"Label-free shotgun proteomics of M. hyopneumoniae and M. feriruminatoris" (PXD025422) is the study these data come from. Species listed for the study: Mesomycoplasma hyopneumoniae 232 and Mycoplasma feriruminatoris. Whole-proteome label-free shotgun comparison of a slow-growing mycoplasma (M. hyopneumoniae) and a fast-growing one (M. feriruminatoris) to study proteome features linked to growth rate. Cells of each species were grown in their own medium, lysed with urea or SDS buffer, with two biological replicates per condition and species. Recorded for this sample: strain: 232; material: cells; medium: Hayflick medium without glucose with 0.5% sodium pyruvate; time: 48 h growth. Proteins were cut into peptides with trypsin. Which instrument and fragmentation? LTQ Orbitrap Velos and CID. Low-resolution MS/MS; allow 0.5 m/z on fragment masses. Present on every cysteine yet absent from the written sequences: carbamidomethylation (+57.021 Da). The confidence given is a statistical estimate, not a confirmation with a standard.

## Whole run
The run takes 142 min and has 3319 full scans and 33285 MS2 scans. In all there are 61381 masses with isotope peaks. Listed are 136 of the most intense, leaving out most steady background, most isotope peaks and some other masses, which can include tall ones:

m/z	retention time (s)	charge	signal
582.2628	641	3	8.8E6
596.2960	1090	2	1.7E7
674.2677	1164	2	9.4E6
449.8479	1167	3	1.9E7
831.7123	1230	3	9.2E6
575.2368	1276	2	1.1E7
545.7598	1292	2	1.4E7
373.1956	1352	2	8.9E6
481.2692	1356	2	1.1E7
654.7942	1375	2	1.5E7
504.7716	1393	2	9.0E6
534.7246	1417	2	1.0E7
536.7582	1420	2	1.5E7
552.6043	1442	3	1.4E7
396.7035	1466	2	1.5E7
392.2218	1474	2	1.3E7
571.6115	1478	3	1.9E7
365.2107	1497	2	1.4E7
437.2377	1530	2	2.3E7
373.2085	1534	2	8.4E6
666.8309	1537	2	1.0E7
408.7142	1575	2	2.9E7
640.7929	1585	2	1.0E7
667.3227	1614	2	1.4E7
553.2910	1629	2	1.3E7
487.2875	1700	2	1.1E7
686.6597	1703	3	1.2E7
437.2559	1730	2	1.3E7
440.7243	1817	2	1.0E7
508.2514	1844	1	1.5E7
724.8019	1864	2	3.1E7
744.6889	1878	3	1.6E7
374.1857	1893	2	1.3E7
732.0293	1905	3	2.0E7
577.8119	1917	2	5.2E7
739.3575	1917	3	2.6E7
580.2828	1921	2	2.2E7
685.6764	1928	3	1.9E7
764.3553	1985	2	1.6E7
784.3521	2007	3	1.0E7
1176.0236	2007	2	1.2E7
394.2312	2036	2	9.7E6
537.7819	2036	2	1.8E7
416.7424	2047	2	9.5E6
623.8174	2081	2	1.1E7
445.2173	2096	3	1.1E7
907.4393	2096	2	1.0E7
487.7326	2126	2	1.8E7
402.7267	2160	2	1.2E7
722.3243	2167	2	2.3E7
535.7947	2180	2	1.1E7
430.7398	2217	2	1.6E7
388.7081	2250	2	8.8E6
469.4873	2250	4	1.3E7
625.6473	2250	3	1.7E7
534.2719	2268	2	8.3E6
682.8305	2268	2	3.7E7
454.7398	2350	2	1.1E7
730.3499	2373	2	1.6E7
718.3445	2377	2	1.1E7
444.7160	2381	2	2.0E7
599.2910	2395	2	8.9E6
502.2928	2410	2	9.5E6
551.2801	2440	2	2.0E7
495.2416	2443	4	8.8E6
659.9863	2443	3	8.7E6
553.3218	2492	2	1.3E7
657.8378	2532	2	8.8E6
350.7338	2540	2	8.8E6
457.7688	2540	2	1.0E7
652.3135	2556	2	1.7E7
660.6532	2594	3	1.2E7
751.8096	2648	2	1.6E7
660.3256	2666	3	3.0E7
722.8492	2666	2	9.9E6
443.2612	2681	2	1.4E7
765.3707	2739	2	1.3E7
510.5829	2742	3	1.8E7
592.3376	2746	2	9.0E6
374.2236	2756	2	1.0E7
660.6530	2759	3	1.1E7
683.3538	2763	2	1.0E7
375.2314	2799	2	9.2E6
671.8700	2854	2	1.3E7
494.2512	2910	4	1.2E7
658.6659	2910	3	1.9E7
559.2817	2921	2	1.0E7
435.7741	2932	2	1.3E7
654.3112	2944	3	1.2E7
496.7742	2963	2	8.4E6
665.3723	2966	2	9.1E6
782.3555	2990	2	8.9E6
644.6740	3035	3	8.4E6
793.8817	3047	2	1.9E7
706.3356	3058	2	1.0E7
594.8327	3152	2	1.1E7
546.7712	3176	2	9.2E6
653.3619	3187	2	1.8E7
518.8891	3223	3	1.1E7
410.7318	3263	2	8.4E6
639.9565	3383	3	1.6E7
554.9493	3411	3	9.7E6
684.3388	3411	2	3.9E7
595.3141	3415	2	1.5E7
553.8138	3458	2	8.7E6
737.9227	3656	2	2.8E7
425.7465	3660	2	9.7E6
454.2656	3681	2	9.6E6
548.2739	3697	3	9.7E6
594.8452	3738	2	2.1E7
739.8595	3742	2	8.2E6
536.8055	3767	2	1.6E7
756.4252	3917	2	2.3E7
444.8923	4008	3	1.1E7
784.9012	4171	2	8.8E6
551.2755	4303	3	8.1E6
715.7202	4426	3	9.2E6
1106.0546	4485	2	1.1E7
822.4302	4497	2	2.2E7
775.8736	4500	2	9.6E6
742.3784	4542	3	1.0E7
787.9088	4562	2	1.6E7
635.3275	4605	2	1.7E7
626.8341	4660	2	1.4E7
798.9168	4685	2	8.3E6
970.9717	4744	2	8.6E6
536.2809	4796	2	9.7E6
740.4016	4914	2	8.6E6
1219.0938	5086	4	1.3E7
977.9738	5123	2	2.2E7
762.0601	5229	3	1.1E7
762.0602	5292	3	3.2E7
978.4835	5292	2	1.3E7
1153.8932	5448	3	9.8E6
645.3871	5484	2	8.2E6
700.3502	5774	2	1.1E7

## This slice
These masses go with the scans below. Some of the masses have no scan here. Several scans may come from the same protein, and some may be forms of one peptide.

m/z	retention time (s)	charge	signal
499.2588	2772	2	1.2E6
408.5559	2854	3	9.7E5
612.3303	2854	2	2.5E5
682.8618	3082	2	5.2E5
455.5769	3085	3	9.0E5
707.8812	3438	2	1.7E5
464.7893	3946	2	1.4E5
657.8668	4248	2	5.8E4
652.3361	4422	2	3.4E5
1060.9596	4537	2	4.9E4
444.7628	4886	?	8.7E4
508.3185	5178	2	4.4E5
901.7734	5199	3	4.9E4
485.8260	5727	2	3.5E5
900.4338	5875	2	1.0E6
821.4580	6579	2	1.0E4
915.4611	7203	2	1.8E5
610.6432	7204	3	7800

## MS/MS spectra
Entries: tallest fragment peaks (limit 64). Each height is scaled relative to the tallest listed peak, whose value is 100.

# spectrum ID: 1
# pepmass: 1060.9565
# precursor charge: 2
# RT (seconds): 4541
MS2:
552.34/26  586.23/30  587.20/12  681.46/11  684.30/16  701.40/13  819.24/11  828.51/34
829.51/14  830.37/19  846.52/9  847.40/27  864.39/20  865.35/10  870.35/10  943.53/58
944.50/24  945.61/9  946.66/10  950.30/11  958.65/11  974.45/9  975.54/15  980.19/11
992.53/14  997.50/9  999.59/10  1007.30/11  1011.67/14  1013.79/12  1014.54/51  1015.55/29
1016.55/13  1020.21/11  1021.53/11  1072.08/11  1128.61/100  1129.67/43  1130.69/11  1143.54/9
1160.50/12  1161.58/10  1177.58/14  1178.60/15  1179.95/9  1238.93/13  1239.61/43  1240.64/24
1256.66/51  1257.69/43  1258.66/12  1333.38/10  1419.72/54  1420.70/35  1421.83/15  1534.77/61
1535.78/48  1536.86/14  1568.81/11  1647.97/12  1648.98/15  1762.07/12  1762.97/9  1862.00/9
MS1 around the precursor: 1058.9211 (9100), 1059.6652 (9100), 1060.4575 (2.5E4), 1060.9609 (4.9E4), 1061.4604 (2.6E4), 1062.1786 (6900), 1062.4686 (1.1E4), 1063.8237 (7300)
Peptide: DNENLDYQNADFEYEIK isolated at M+1 (90%); else DNENLDYQN[Deamidated]ADFEYEIK (10%)
Either deamidation, or the instrument picked a heavier isotope.
Peak identities for the leading candidate: 552.34 [y4] | 681.46 [y5 +E] | 828.51 [y6 +F] | 943.53 [y7 +D] | 1014.54 [y8 +A] | 1128.61 [y9 +N] | 1256.66 [y10 +Q] | 1419.72 [y11 +Y] | 1534.77 [y12 +D] | 1647.97 [y13 +L] | 586.23 [b5] | 701.40 [b6 +D] | 864.39 [b7 +Y] | 992.53 [b8 +Q] | 1177.58 [b10 +NA] | 1568.81 [b13 +DFE] | 997.50 [y8-NH3] | 1239.61 [y10-NH3] | 684.30 [b6-NH3] | 847.40 [b7-NH3] | 974.45 [b8-H2O] | 975.54 [b8-NH3] | 1160.50 [b10-NH3] | 587.20 [b5 isotope] | 829.51 [y6 isotope] | 865.35 [b7 isotope] | 944.50 [y7 isotope] | 1015.55 [y8 isotope] | 1129.67 [y9 isotope] | 1161.58 [b10-NH3 isotope] | 1240.64 [y10-NH3 isotope] | 1257.69 [y10 isotope] | 1420.70 [y11 isotope] | 1535.78 [y12 isotope] | 1648.98 [y13 isotope]

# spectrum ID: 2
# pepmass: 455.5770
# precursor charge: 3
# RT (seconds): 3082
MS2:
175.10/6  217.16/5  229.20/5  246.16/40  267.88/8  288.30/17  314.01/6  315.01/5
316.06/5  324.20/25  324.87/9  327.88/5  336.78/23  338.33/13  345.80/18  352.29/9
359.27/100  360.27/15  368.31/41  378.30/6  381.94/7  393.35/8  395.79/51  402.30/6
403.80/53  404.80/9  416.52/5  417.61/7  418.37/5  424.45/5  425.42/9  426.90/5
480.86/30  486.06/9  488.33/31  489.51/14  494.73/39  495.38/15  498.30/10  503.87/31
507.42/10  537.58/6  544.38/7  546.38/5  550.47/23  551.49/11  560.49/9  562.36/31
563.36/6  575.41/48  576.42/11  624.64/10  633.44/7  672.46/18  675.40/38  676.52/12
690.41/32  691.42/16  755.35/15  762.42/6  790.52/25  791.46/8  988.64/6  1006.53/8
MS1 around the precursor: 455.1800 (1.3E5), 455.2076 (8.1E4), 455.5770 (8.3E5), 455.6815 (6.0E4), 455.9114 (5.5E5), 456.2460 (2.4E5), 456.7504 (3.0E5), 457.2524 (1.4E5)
Peptide: VDHPLIDSEIAR (99%)
Peak identities: 175.10 [y1 +R] | 246.16 [y2 +A] | 359.27 [y3 +I] | 488.33 [y4 +E] | 575.41 [y5 +S] | 288.30 [y5²⁺] | 690.41 [y6 +D] | 345.80 [y6²⁺] | 402.30 [y7²⁺ +I] | 507.42 [y9²⁺ +PL] | 633.44 [y11²⁺ +DH] | 352.29 [b3 +VDH] | 562.36 [b5 +PL] | 675.40 [b6 +I] | 338.33 [b6²⁺] | 790.52 [b7 +D] | 395.79 [b7²⁺] | 1006.53 [b9 +SE] | 503.87 [b9²⁺] | 560.49 [b10²⁺ +I] | 229.20 [y2-NH3] | 336.78 [y6-H2O²⁺] | 393.35 [y7-H2O²⁺] | 498.30 [y9-H2O²⁺] | 544.38 [b5-H2O] | 324.20 [a3] | 360.27 [y3 isotope] | 563.36 [b5 isotope] | 576.42 [y5 isotope] | 676.52 [b6 isotope] | 691.42 [y6 isotope] | 791.46 [b7 isotope]

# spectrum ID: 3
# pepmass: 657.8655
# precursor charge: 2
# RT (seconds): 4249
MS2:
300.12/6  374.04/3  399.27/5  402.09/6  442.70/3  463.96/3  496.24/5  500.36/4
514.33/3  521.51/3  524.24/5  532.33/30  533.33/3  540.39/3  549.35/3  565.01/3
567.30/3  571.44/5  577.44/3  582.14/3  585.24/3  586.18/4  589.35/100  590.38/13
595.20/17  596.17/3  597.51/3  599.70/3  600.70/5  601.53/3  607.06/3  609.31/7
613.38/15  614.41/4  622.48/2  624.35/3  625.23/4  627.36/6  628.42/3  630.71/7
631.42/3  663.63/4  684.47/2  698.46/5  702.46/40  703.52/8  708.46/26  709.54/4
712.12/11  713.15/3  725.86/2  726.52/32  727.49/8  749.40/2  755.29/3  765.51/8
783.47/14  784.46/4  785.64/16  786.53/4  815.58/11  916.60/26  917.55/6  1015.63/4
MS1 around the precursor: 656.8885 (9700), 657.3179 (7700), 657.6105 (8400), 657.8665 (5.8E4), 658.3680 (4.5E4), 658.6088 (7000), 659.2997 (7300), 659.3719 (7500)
Peptide: GELVTLLGPSGSGK (99%)
Peak identities: 532.33 [y6] | 589.35 [y7 +G] | 702.46 [y8 +L] | 815.58 [y9 +L] | 916.60 [y10 +T] | 1015.63 [y11 +V] | 300.12 [b3 +GEL] | 399.27 [b4 +V] | 500.36 [b5 +T] | 613.38 [b6 +L] | 726.52 [b7 +L] | 783.47 [b8 +G] | 514.33 [y6-H2O] | 684.47 [y8-H2O] | 708.46 [b7-H2O] | 765.51 [b8-H2O] | 698.46 [a7] | 533.33 [y6 isotope] | 590.38 [y7 isotope] | 614.41 [b6 isotope] | 703.52 [y8 isotope] | 709.54 [b7-H2O isotope] | 727.49 [b7 isotope] | 784.46 [b8 isotope] | 917.55 [y10 isotope]

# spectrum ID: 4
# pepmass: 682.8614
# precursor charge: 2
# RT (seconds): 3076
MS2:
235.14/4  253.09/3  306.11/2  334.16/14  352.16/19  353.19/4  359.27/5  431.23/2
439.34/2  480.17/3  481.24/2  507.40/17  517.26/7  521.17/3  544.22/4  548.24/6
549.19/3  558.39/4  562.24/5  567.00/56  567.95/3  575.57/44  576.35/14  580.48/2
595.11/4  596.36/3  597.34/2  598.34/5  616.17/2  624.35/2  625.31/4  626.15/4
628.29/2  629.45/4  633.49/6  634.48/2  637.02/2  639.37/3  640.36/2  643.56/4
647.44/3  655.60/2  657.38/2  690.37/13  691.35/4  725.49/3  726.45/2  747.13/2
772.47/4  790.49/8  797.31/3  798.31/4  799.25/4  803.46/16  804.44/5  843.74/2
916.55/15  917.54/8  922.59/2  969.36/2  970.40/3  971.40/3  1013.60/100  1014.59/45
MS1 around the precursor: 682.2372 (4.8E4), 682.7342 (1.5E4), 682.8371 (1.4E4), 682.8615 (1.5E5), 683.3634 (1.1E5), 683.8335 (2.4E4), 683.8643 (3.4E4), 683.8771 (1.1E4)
The same neutral mass as scan 2, at another charge and at about the same time. Recurring here: that scan's b3, b5, b7, y3, y6 and y9²⁺.
Peptide: VDHPLIDSEIAR (99%)
Peak identities: 359.27 [y3 +IAR] | 690.37 [y6 +DSE] | 803.46 [y7 +I] | 916.55 [y8 +L] | 1013.60 [y9 +P] | 507.40 [y9²⁺] | 352.16 [b3 +VDH] | 562.24 [b5 +PL] | 790.49 [b7 +ID] | 558.39 [y5-NH3] | 567.00 [y10-H2O²⁺] | 334.16 [b3-H2O] | 431.23 [b4-H2O] | 544.22 [b5-H2O] | 657.38 [b6-H2O] | 772.47 [b7-H2O] | 647.44 [a6] | 575.57 [y10²⁺ or y5] | 353.19 [b3 isotope] | 691.35 [y6 isotope] | 804.44 [y7 isotope] | 917.54 [y8 isotope] | 1014.59 [y9 isotope]

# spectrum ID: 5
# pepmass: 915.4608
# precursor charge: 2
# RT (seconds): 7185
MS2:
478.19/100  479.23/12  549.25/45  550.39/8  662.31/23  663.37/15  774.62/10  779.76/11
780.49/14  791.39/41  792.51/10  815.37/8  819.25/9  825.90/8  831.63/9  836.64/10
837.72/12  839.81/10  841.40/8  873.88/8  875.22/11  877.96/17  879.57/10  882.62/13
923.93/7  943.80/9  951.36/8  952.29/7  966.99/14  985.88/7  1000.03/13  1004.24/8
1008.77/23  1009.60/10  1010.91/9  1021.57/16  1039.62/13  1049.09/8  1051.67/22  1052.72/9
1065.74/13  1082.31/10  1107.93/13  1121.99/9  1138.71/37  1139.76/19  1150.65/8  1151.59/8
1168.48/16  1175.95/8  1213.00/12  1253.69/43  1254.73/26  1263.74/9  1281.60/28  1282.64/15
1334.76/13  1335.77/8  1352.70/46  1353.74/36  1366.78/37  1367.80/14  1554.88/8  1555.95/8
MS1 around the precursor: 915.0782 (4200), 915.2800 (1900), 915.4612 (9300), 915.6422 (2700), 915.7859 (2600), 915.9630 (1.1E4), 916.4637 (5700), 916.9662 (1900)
Peptide: AGFGMLDSFLELAPYAK (99%)
Peak identities: 478.19 [y4] | 549.25 [y5 +A] | 662.31 [y6 +L] | 791.39 [y7 +E] | 1051.67 [y9 +FL] | 1138.71 [y10 +S] | 1253.69 [y11 +D] | 1366.78 [y12 +L] | 1554.88 [y14 +GM] | 1039.62 [b10] | 1168.48 [b11 +E] | 1281.60 [b12 +L] | 1352.70 [b13 +A] | 1021.57 [b10-H2O] | 1150.65 [b11-H2O] | 1263.74 [b12-H2O] | 1334.76 [b13-H2O] | 479.23 [y4 isotope] | 550.39 [y5 isotope] | 792.51 [y7 isotope] | 1052.72 [y9 isotope] | 1139.76 [y10 isotope] | 1254.73 [y11 isotope] | 1282.64 [b12 isotope] | 1335.77 [b13-H2O isotope] | 1353.74 [b13 isotope] | 1367.80 [y12 isotope] | 1555.95 [y14 isotope]

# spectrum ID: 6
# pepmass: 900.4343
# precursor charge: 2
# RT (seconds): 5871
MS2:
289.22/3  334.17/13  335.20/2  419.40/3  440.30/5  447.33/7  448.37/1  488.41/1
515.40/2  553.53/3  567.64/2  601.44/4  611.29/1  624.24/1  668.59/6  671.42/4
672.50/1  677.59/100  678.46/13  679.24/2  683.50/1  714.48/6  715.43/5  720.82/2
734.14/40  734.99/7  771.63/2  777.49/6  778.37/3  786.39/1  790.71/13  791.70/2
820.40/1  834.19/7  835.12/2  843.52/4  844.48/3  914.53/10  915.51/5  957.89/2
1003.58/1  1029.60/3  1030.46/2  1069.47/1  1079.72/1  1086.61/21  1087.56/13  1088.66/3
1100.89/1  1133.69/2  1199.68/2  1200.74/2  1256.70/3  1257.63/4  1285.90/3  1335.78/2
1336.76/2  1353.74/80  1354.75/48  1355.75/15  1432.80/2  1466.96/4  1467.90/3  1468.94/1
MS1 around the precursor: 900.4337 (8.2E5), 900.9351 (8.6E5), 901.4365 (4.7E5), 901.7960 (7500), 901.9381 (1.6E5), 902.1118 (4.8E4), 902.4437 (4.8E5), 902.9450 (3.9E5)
Peptide: GYIIPGIGDAGDRFFSD (99%)
Peak identities: 671.42 [y5] | 843.52 [y7 +GD] | 914.53 [y8 +A] | 1029.60 [y9 +D] | 1086.61 [y10 +G] | 1199.68 [y11 +I] | 1256.70 [y12 +G] | 1353.74 [y13 +P] | 677.59 [y13²⁺] | 734.14 [y14²⁺ +I] | 334.17 [b3 +GYI] | 447.33 [b4 +I] | 601.44 [b6 +PG] | 714.48 [b7 +I] | 771.63 [b8 +G] | 1285.90 [b13] | 1432.80 [b14 +F] | 1335.78 [y13-H2O] | 419.40 [a4] | 790.71 [y15²⁺ or b15²⁺] | 448.37 [b4 isotope] | 672.50 [y5 isotope] | 915.51 [y8 isotope] | 1030.46 [y9 isotope] | 1087.56 [y10 isotope] | 1200.74 [y11 isotope] | 1354.75 [y13 isotope]

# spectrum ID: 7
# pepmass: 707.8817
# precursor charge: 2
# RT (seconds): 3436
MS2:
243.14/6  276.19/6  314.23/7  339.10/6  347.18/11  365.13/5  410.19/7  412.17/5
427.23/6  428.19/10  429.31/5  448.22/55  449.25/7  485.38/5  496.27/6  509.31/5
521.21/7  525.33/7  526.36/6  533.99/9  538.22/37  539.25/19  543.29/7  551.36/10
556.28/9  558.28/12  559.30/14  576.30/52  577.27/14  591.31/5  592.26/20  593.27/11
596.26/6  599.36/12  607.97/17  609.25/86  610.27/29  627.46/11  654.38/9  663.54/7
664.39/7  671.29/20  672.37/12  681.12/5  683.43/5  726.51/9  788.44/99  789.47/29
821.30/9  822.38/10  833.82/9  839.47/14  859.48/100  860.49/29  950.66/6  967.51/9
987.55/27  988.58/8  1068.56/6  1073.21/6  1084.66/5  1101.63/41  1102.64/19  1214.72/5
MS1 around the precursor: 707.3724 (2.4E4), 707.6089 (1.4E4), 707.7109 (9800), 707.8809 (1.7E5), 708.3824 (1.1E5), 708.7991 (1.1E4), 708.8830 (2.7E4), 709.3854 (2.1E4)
Peptide: EAINQAVLQTAEK (99%)
Peak identities: 276.19 [y2 +EK] | 347.18 [y3 +A] | 448.22 [y4 +T] | 576.30 [y5 +Q] | 788.44 [y7 +VL] | 859.48 [y8 +A] | 987.55 [y9 +Q] | 1101.63 [y10 +N] | 551.36 [y10²⁺] | 1214.72 [y11 +I] | 607.97 [y11²⁺] | 314.23 [b3 +EAI] | 428.19 [b4 +N] | 556.28 [b5 +Q] | 726.51 [b7 +AV] | 839.47 [b8 +L] | 967.51 [b9 +Q] | 1068.56 [b10 +T] | 558.28 [y5-H2O] | 559.30 [y5-NH3] | 671.29 [y6-H2O] | 1084.66 [y10-NH3] | 410.19 [b4-H2O] | 538.22 [b5-H2O] | 609.25 [b6-H2O] | 822.38 [b8-NH3] | 449.25 [y4 isotope] | 577.27 [y5 isotope] | 789.47 [y7 isotope] | 860.49 [y8 isotope] | 988.58 [y9 isotope] | 1102.64 [y10 isotope]

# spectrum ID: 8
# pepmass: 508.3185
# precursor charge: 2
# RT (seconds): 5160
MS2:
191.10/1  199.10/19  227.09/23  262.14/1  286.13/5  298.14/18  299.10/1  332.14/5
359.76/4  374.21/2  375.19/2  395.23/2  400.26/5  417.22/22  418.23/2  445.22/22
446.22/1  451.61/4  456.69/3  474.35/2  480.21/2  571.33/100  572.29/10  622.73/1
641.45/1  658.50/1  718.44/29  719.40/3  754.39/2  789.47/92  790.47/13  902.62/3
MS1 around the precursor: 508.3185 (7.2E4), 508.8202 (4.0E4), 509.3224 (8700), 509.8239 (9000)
Peptide: LLAFPVLSR (99%)
Peak identities: 262.14 [y2 +SR] | 474.35 [y4 +VL] | 571.33 [y5 +P] | 286.13 [y5²⁺] | 718.44 [y6 +F] | 359.76 [y6²⁺] | 789.47 [y7 +A] | 395.23 [y7²⁺] | 902.62 [y8 +L] | 451.61 [y8²⁺] | 227.09 [b2 +LL] | 298.14 [b3 +A] | 445.22 [b4 +F] | 199.10 [a2] | 417.22 [a4] | 446.22 [b4 isotope] | 572.29 [y5 isotope] | 719.40 [y6 isotope] | 790.47 [y7 isotope]

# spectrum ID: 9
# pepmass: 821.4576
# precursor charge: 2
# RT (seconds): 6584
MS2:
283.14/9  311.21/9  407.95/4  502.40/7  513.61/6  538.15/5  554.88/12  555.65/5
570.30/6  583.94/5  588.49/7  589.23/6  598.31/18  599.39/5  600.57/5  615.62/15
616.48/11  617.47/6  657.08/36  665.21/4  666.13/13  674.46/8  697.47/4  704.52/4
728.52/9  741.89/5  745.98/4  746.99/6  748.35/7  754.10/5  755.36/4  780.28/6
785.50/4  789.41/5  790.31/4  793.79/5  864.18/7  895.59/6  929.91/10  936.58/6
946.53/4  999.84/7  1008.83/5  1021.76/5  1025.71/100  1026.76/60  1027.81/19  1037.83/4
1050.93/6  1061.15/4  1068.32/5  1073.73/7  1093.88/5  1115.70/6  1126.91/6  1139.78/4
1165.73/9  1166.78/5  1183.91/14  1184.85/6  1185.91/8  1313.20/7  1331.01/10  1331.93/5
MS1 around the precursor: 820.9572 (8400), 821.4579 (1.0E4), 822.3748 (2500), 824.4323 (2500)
Peptide: YFFGTPISIINQLK isolated at M+1 (99%)
Peak identities: 502.40 [y4] | 615.62 [y5 +I] | 728.52 [y6 +I] | 1025.71 [y9 +PIS] | 513.61 [y9²⁺] | 1126.91 [y10 +T] | 1183.91 [y11 +G] | 1331.01 [y12 +F] | 666.13 [y12²⁺] | 311.21 [b2 +YF] | 1139.78 [b10] | 1165.73 [y11-H2O] | 657.08 [y12-H2O²⁺] | 598.31 [b5-H2O] | 895.59 [b8-H2O] | 283.14 [a2] | 588.49 [a5] | 599.39 [b5-H2O isotope] | 1184.85 [y11 isotope] | 1331.93 [y12 isotope]

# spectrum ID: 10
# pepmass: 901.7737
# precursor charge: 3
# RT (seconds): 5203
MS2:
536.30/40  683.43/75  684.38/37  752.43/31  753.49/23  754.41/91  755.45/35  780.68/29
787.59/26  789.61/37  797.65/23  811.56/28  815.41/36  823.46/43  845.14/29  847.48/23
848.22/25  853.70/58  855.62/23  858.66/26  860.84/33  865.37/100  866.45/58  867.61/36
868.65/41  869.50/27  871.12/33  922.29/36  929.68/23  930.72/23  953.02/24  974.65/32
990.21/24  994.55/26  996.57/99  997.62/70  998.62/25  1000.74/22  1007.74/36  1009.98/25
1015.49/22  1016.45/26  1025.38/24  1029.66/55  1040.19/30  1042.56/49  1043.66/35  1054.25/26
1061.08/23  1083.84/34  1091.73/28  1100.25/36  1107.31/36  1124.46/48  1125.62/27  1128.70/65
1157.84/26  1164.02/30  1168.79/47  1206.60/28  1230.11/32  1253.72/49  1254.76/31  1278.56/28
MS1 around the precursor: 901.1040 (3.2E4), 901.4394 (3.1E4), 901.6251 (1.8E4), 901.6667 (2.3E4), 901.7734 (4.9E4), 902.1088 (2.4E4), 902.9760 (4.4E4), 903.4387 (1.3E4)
Peptide: LKDEESLNLDYQEQIEAFNFQK isolated at M+2 (98%)
Peak identities: 536.30 [y4] | 683.43 [y5 +F] | 754.41 [y6 +A] | 996.57 [y8 +IE] | 1124.46 [y9 +Q] | 1253.72 [y10 +E] | 1000.74 [y16²⁺] | 815.41 [b7] | 1042.56 [b9 +NL] | 789.61 [b13²⁺] | 853.70 [b14²⁺ +Q] | 974.65 [b16²⁺ +IE] | 1009.98 [b17²⁺ +A] | 1083.84 [b18²⁺ +F] | 1278.56 [b21²⁺ +NFQ] | 684.38 [y5 isotope] | 755.45 [y6 isotope] | 997.62 [y8 isotope] | 1043.66 [b9 isotope] | 1125.62 [y9 isotope] | 1254.76 [y10 isotope]

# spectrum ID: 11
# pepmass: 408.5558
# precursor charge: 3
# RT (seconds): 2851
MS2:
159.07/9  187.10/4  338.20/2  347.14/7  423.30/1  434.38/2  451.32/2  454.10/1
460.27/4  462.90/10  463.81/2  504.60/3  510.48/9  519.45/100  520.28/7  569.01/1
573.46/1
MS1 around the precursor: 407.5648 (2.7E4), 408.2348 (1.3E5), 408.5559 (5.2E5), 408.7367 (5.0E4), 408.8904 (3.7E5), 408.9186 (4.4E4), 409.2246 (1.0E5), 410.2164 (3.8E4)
Peptide: SVLGHEFLGHK (99%)
Peak identities: 434.38 [y7²⁺] | 462.90 [y8²⁺ +G] | 519.45 [y9²⁺ +L] | 187.10 [b2 +SV] | 510.48 [y9-H2O²⁺] | 159.07 [a2]

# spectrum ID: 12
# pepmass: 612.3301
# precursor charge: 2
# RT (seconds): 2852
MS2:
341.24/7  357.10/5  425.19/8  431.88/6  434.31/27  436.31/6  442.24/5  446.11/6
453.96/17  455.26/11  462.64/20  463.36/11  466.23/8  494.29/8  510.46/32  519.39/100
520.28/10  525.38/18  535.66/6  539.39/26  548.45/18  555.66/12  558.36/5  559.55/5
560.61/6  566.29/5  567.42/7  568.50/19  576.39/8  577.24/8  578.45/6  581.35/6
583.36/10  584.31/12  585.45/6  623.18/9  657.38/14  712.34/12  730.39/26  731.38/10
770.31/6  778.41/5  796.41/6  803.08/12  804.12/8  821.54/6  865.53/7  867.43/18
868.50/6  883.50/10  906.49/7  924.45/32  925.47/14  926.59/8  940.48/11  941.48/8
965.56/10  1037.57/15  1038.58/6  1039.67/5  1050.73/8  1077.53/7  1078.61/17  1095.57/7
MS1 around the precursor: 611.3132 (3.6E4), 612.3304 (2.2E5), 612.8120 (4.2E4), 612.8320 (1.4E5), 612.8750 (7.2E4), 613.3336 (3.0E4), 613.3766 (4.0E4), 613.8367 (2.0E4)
The same neutral mass as scan 11, in a different charge state and at about the same time. The peaks in common include scan 11's y7²⁺, y8²⁺ and y9²⁺.
Peptide: SVLGHEFLGHK (99%)
Peak identities: 341.24 [y3 +GHK] | 730.39 [y6 +EFL] | 867.43 [y7 +H] | 434.31 [y7²⁺] | 924.45 [y8 +G] | 462.64 [y8²⁺] | 1037.57 [y9 +L] | 519.39 [y9²⁺] | 357.10 [b4] | 494.29 [b5 +H] | 623.18 [b6 +E] | 770.31 [b7 +F] | 883.50 [b8 +L] | 940.48 [b9 +G] | 1077.53 [b10 +H] | 539.39 [b10²⁺] | 436.31 [y4-H2O] | 583.36 [y5-H2O] | 584.31 [y5-NH3] | 712.34 [y6-H2O] | 906.49 [y8-H2O] | 510.46 [y9-H2O²⁺] | 865.53 [b8-H2O] | 466.23 [a5] | 585.45 [y5-NH3 isotope] | 731.38 [y6 isotope] | 868.50 [y7 isotope] | 925.47 [y8 isotope] | 941.48 [b9 isotope] | 1038.58 [y9 isotope]

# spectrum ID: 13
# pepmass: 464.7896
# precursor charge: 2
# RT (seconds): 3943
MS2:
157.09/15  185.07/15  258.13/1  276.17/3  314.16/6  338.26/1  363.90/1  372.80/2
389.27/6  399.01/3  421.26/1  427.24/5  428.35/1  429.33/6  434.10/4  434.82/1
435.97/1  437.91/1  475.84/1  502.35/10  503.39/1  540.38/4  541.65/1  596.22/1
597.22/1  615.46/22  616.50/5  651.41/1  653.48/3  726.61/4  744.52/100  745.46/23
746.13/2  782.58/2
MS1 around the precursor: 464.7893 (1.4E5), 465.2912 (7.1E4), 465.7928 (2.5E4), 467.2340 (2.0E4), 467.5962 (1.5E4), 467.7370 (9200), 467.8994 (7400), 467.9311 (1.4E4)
Peptide: AIEIILEK (99%)
Peak identities: 276.17 [y2 +EK] | 389.27 [y3 +L] | 502.35 [y4 +I] | 615.46 [y5 +I] | 744.52 [y6 +E] | 429.33 [y7²⁺ +I] | 185.07 [b2 +AI] | 314.16 [b3 +E] | 427.24 [b4 +I] | 540.38 [b5 +I] | 653.48 [b6 +L] | 782.58 [b7 +E] | 726.61 [y6-H2O] | 157.09 [a2] | 428.35 [b4 isotope] | 503.39 [y4 isotope] | 616.50 [y5 isotope] | 745.46 [y6 isotope]

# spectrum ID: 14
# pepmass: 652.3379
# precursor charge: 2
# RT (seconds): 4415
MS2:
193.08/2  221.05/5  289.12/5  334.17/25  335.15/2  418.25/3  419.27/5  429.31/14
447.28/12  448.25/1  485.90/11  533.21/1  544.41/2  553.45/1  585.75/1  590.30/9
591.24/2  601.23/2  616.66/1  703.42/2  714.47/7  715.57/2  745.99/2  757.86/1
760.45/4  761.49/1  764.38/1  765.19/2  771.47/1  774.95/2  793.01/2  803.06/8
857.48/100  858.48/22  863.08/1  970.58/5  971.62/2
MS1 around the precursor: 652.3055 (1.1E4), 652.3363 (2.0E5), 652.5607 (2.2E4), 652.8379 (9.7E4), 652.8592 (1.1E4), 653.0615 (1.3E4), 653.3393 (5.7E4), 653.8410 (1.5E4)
Compared with scan 6, this peptide measures about 496.19 Da lighter. Recurring here: scan 6's b3, b4, b7 and b8. Moved by the same mass, divided by the ion's charge: that scan's y8 to 418.25 (y4 here), y10 to 590.30 (y6 here), y12 to 760.45 (y8 here), y13 to 857.48 (y9 here), y14²⁺ to 485.90 (y10²⁺ here).
Peptide: GYIIPGIGDAGDR (99%)
Peak identities: 418.25 [y4] | 590.30 [y6 +GD] | 760.45 [y8 +GI] | 857.48 [y9 +P] | 970.58 [y10 +I] | 485.90 [y10²⁺] | 221.05 [b2 +GY] | 334.17 [b3 +I] | 447.28 [b4 +I] | 714.47 [b7 +PGI] | 771.47 [b8 +G] | 429.31 [b4-H2O] | 419.27 [a4] | 448.25 [b4 isotope] | 591.24 [y6 isotope] | 715.57 [b7 isotope] | 761.49 [y8 isotope] | 858.48 [y9 isotope] | 971.62 [y10 isotope]

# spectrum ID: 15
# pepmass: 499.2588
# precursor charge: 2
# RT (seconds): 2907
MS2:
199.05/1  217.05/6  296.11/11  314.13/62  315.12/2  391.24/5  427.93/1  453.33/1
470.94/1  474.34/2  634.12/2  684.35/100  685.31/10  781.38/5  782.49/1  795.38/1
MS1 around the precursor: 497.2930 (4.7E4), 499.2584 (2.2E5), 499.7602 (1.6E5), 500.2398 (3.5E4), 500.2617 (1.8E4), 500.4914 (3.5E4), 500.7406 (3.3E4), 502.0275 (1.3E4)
Peptide: unassigned

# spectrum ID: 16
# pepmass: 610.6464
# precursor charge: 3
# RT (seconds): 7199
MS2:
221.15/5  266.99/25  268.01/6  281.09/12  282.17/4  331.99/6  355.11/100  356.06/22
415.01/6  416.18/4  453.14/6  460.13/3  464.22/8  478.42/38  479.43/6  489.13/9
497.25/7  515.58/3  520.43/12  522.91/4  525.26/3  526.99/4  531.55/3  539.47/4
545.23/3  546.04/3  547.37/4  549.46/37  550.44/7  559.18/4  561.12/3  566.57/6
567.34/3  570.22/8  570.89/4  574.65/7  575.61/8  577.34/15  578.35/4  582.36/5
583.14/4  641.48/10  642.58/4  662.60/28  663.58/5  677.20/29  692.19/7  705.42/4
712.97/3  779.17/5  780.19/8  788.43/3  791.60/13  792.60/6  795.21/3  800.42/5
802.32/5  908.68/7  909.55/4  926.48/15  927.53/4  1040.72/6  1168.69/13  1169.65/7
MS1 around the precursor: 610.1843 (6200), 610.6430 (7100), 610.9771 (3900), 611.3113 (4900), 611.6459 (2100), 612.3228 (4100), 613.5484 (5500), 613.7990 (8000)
Same neutral mass as scan 5, at another charge and at about the same time. The peaks in common include scan 5's b11, y4, y5, y6 and y7.
Peptide: AGFGMLDSFLELAPYAK (90%)
Peak identities: 478.42 [y4] | 549.46 [y5 +A] | 662.60 [y6 +L] | 791.60 [y7 +E] | 453.14 [y8²⁺ +L] | 570.22 [y10²⁺ +SF] | 577.34 [b6] | 926.48 [b9 +DSF] | 520.43 [b10²⁺ +L] | 1168.69 [b11 +E] | 641.48 [b12²⁺ +L] | 677.20 [b13²⁺ +A] | 479.43 [y4 isotope] | 550.44 [y5 isotope] | 578.35 [b6 isotope] | 663.58 [y6 isotope] | 792.60 [y7 isotope] | 927.53 [b9 isotope] | 1169.65 [b11 isotope]

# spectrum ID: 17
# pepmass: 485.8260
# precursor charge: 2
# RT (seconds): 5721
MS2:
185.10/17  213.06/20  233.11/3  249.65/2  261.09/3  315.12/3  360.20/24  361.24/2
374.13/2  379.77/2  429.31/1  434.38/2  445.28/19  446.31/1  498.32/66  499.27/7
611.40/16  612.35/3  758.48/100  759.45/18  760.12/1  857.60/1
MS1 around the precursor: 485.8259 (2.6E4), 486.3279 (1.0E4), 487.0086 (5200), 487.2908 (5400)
Peptide: LVFIPILR (99%)
Peak identities: 498.32 [y4] | 249.65 [y4²⁺] | 611.40 [y5 +I] | 758.48 [y6 +F] | 379.77 [y6²⁺] | 213.06 [b2 +LV] | 360.20 [b3 +F] | 185.10 [a2] | 445.28 [a4] | 361.24 [b3 isotope] | 499.27 [y4 isotope] | 612.35 [y5 isotope] | 759.45 [y6 isotope]

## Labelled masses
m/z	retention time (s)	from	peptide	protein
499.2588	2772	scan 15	unlabelled	-
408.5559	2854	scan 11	SVLGHEFLGHK	upp
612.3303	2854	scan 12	SVLGHEFLGHK	upp
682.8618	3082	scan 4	VDHPLIDSEIAR	upp
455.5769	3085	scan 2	VDHPLIDSEIAR	upp
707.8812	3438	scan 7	EAINQAVLQTAEK	potA
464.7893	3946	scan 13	AIEIILEK	upp
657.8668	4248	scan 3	GELVTLLGPSGSGK	potA
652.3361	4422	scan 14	GYIIPGIGDAGDR	upp
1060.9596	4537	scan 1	DNENLDYQNADFEYEIK isolated at M+1	potA
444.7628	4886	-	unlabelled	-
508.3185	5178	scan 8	LLAFPVLSR	upp
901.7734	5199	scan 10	LKDEESLNLDYQEQIEAFNFQK isolated at M+2	potA
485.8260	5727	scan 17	LVFIPILR	upp
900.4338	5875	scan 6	GYIIPGIGDAGDRFFSD	upp
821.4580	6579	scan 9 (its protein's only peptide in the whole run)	YFFGTPISIINQLK isolated at M+1	rsmI (rests on one peptide)
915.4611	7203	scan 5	AGFGMLDSFLELAPYAK	upp
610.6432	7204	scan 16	AGFGMLDSFLELAPYAK	upp

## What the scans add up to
- Scans 1, 3, 7 and 10: 4 peptides of ABC transporter ATP-binding protein (potA, Q600S4, Mesomycoplasma hyopneumoniae). These scans cover residues 4-20, 64-77, 353-374 and 482-494 of its 725 residues.
- Scans 2, 4, 5, 6, 8, 11, 12, 13, 14, 16 and 17: 8 peptides of Uracil phosphoribosyltransferase (upp, Q600B3, Mesomycoplasma hyopneumoniae). These scans cover residues 5-16, 36-44, 54-64, 69-93, 139-146 and 188-204 of its 204 residues.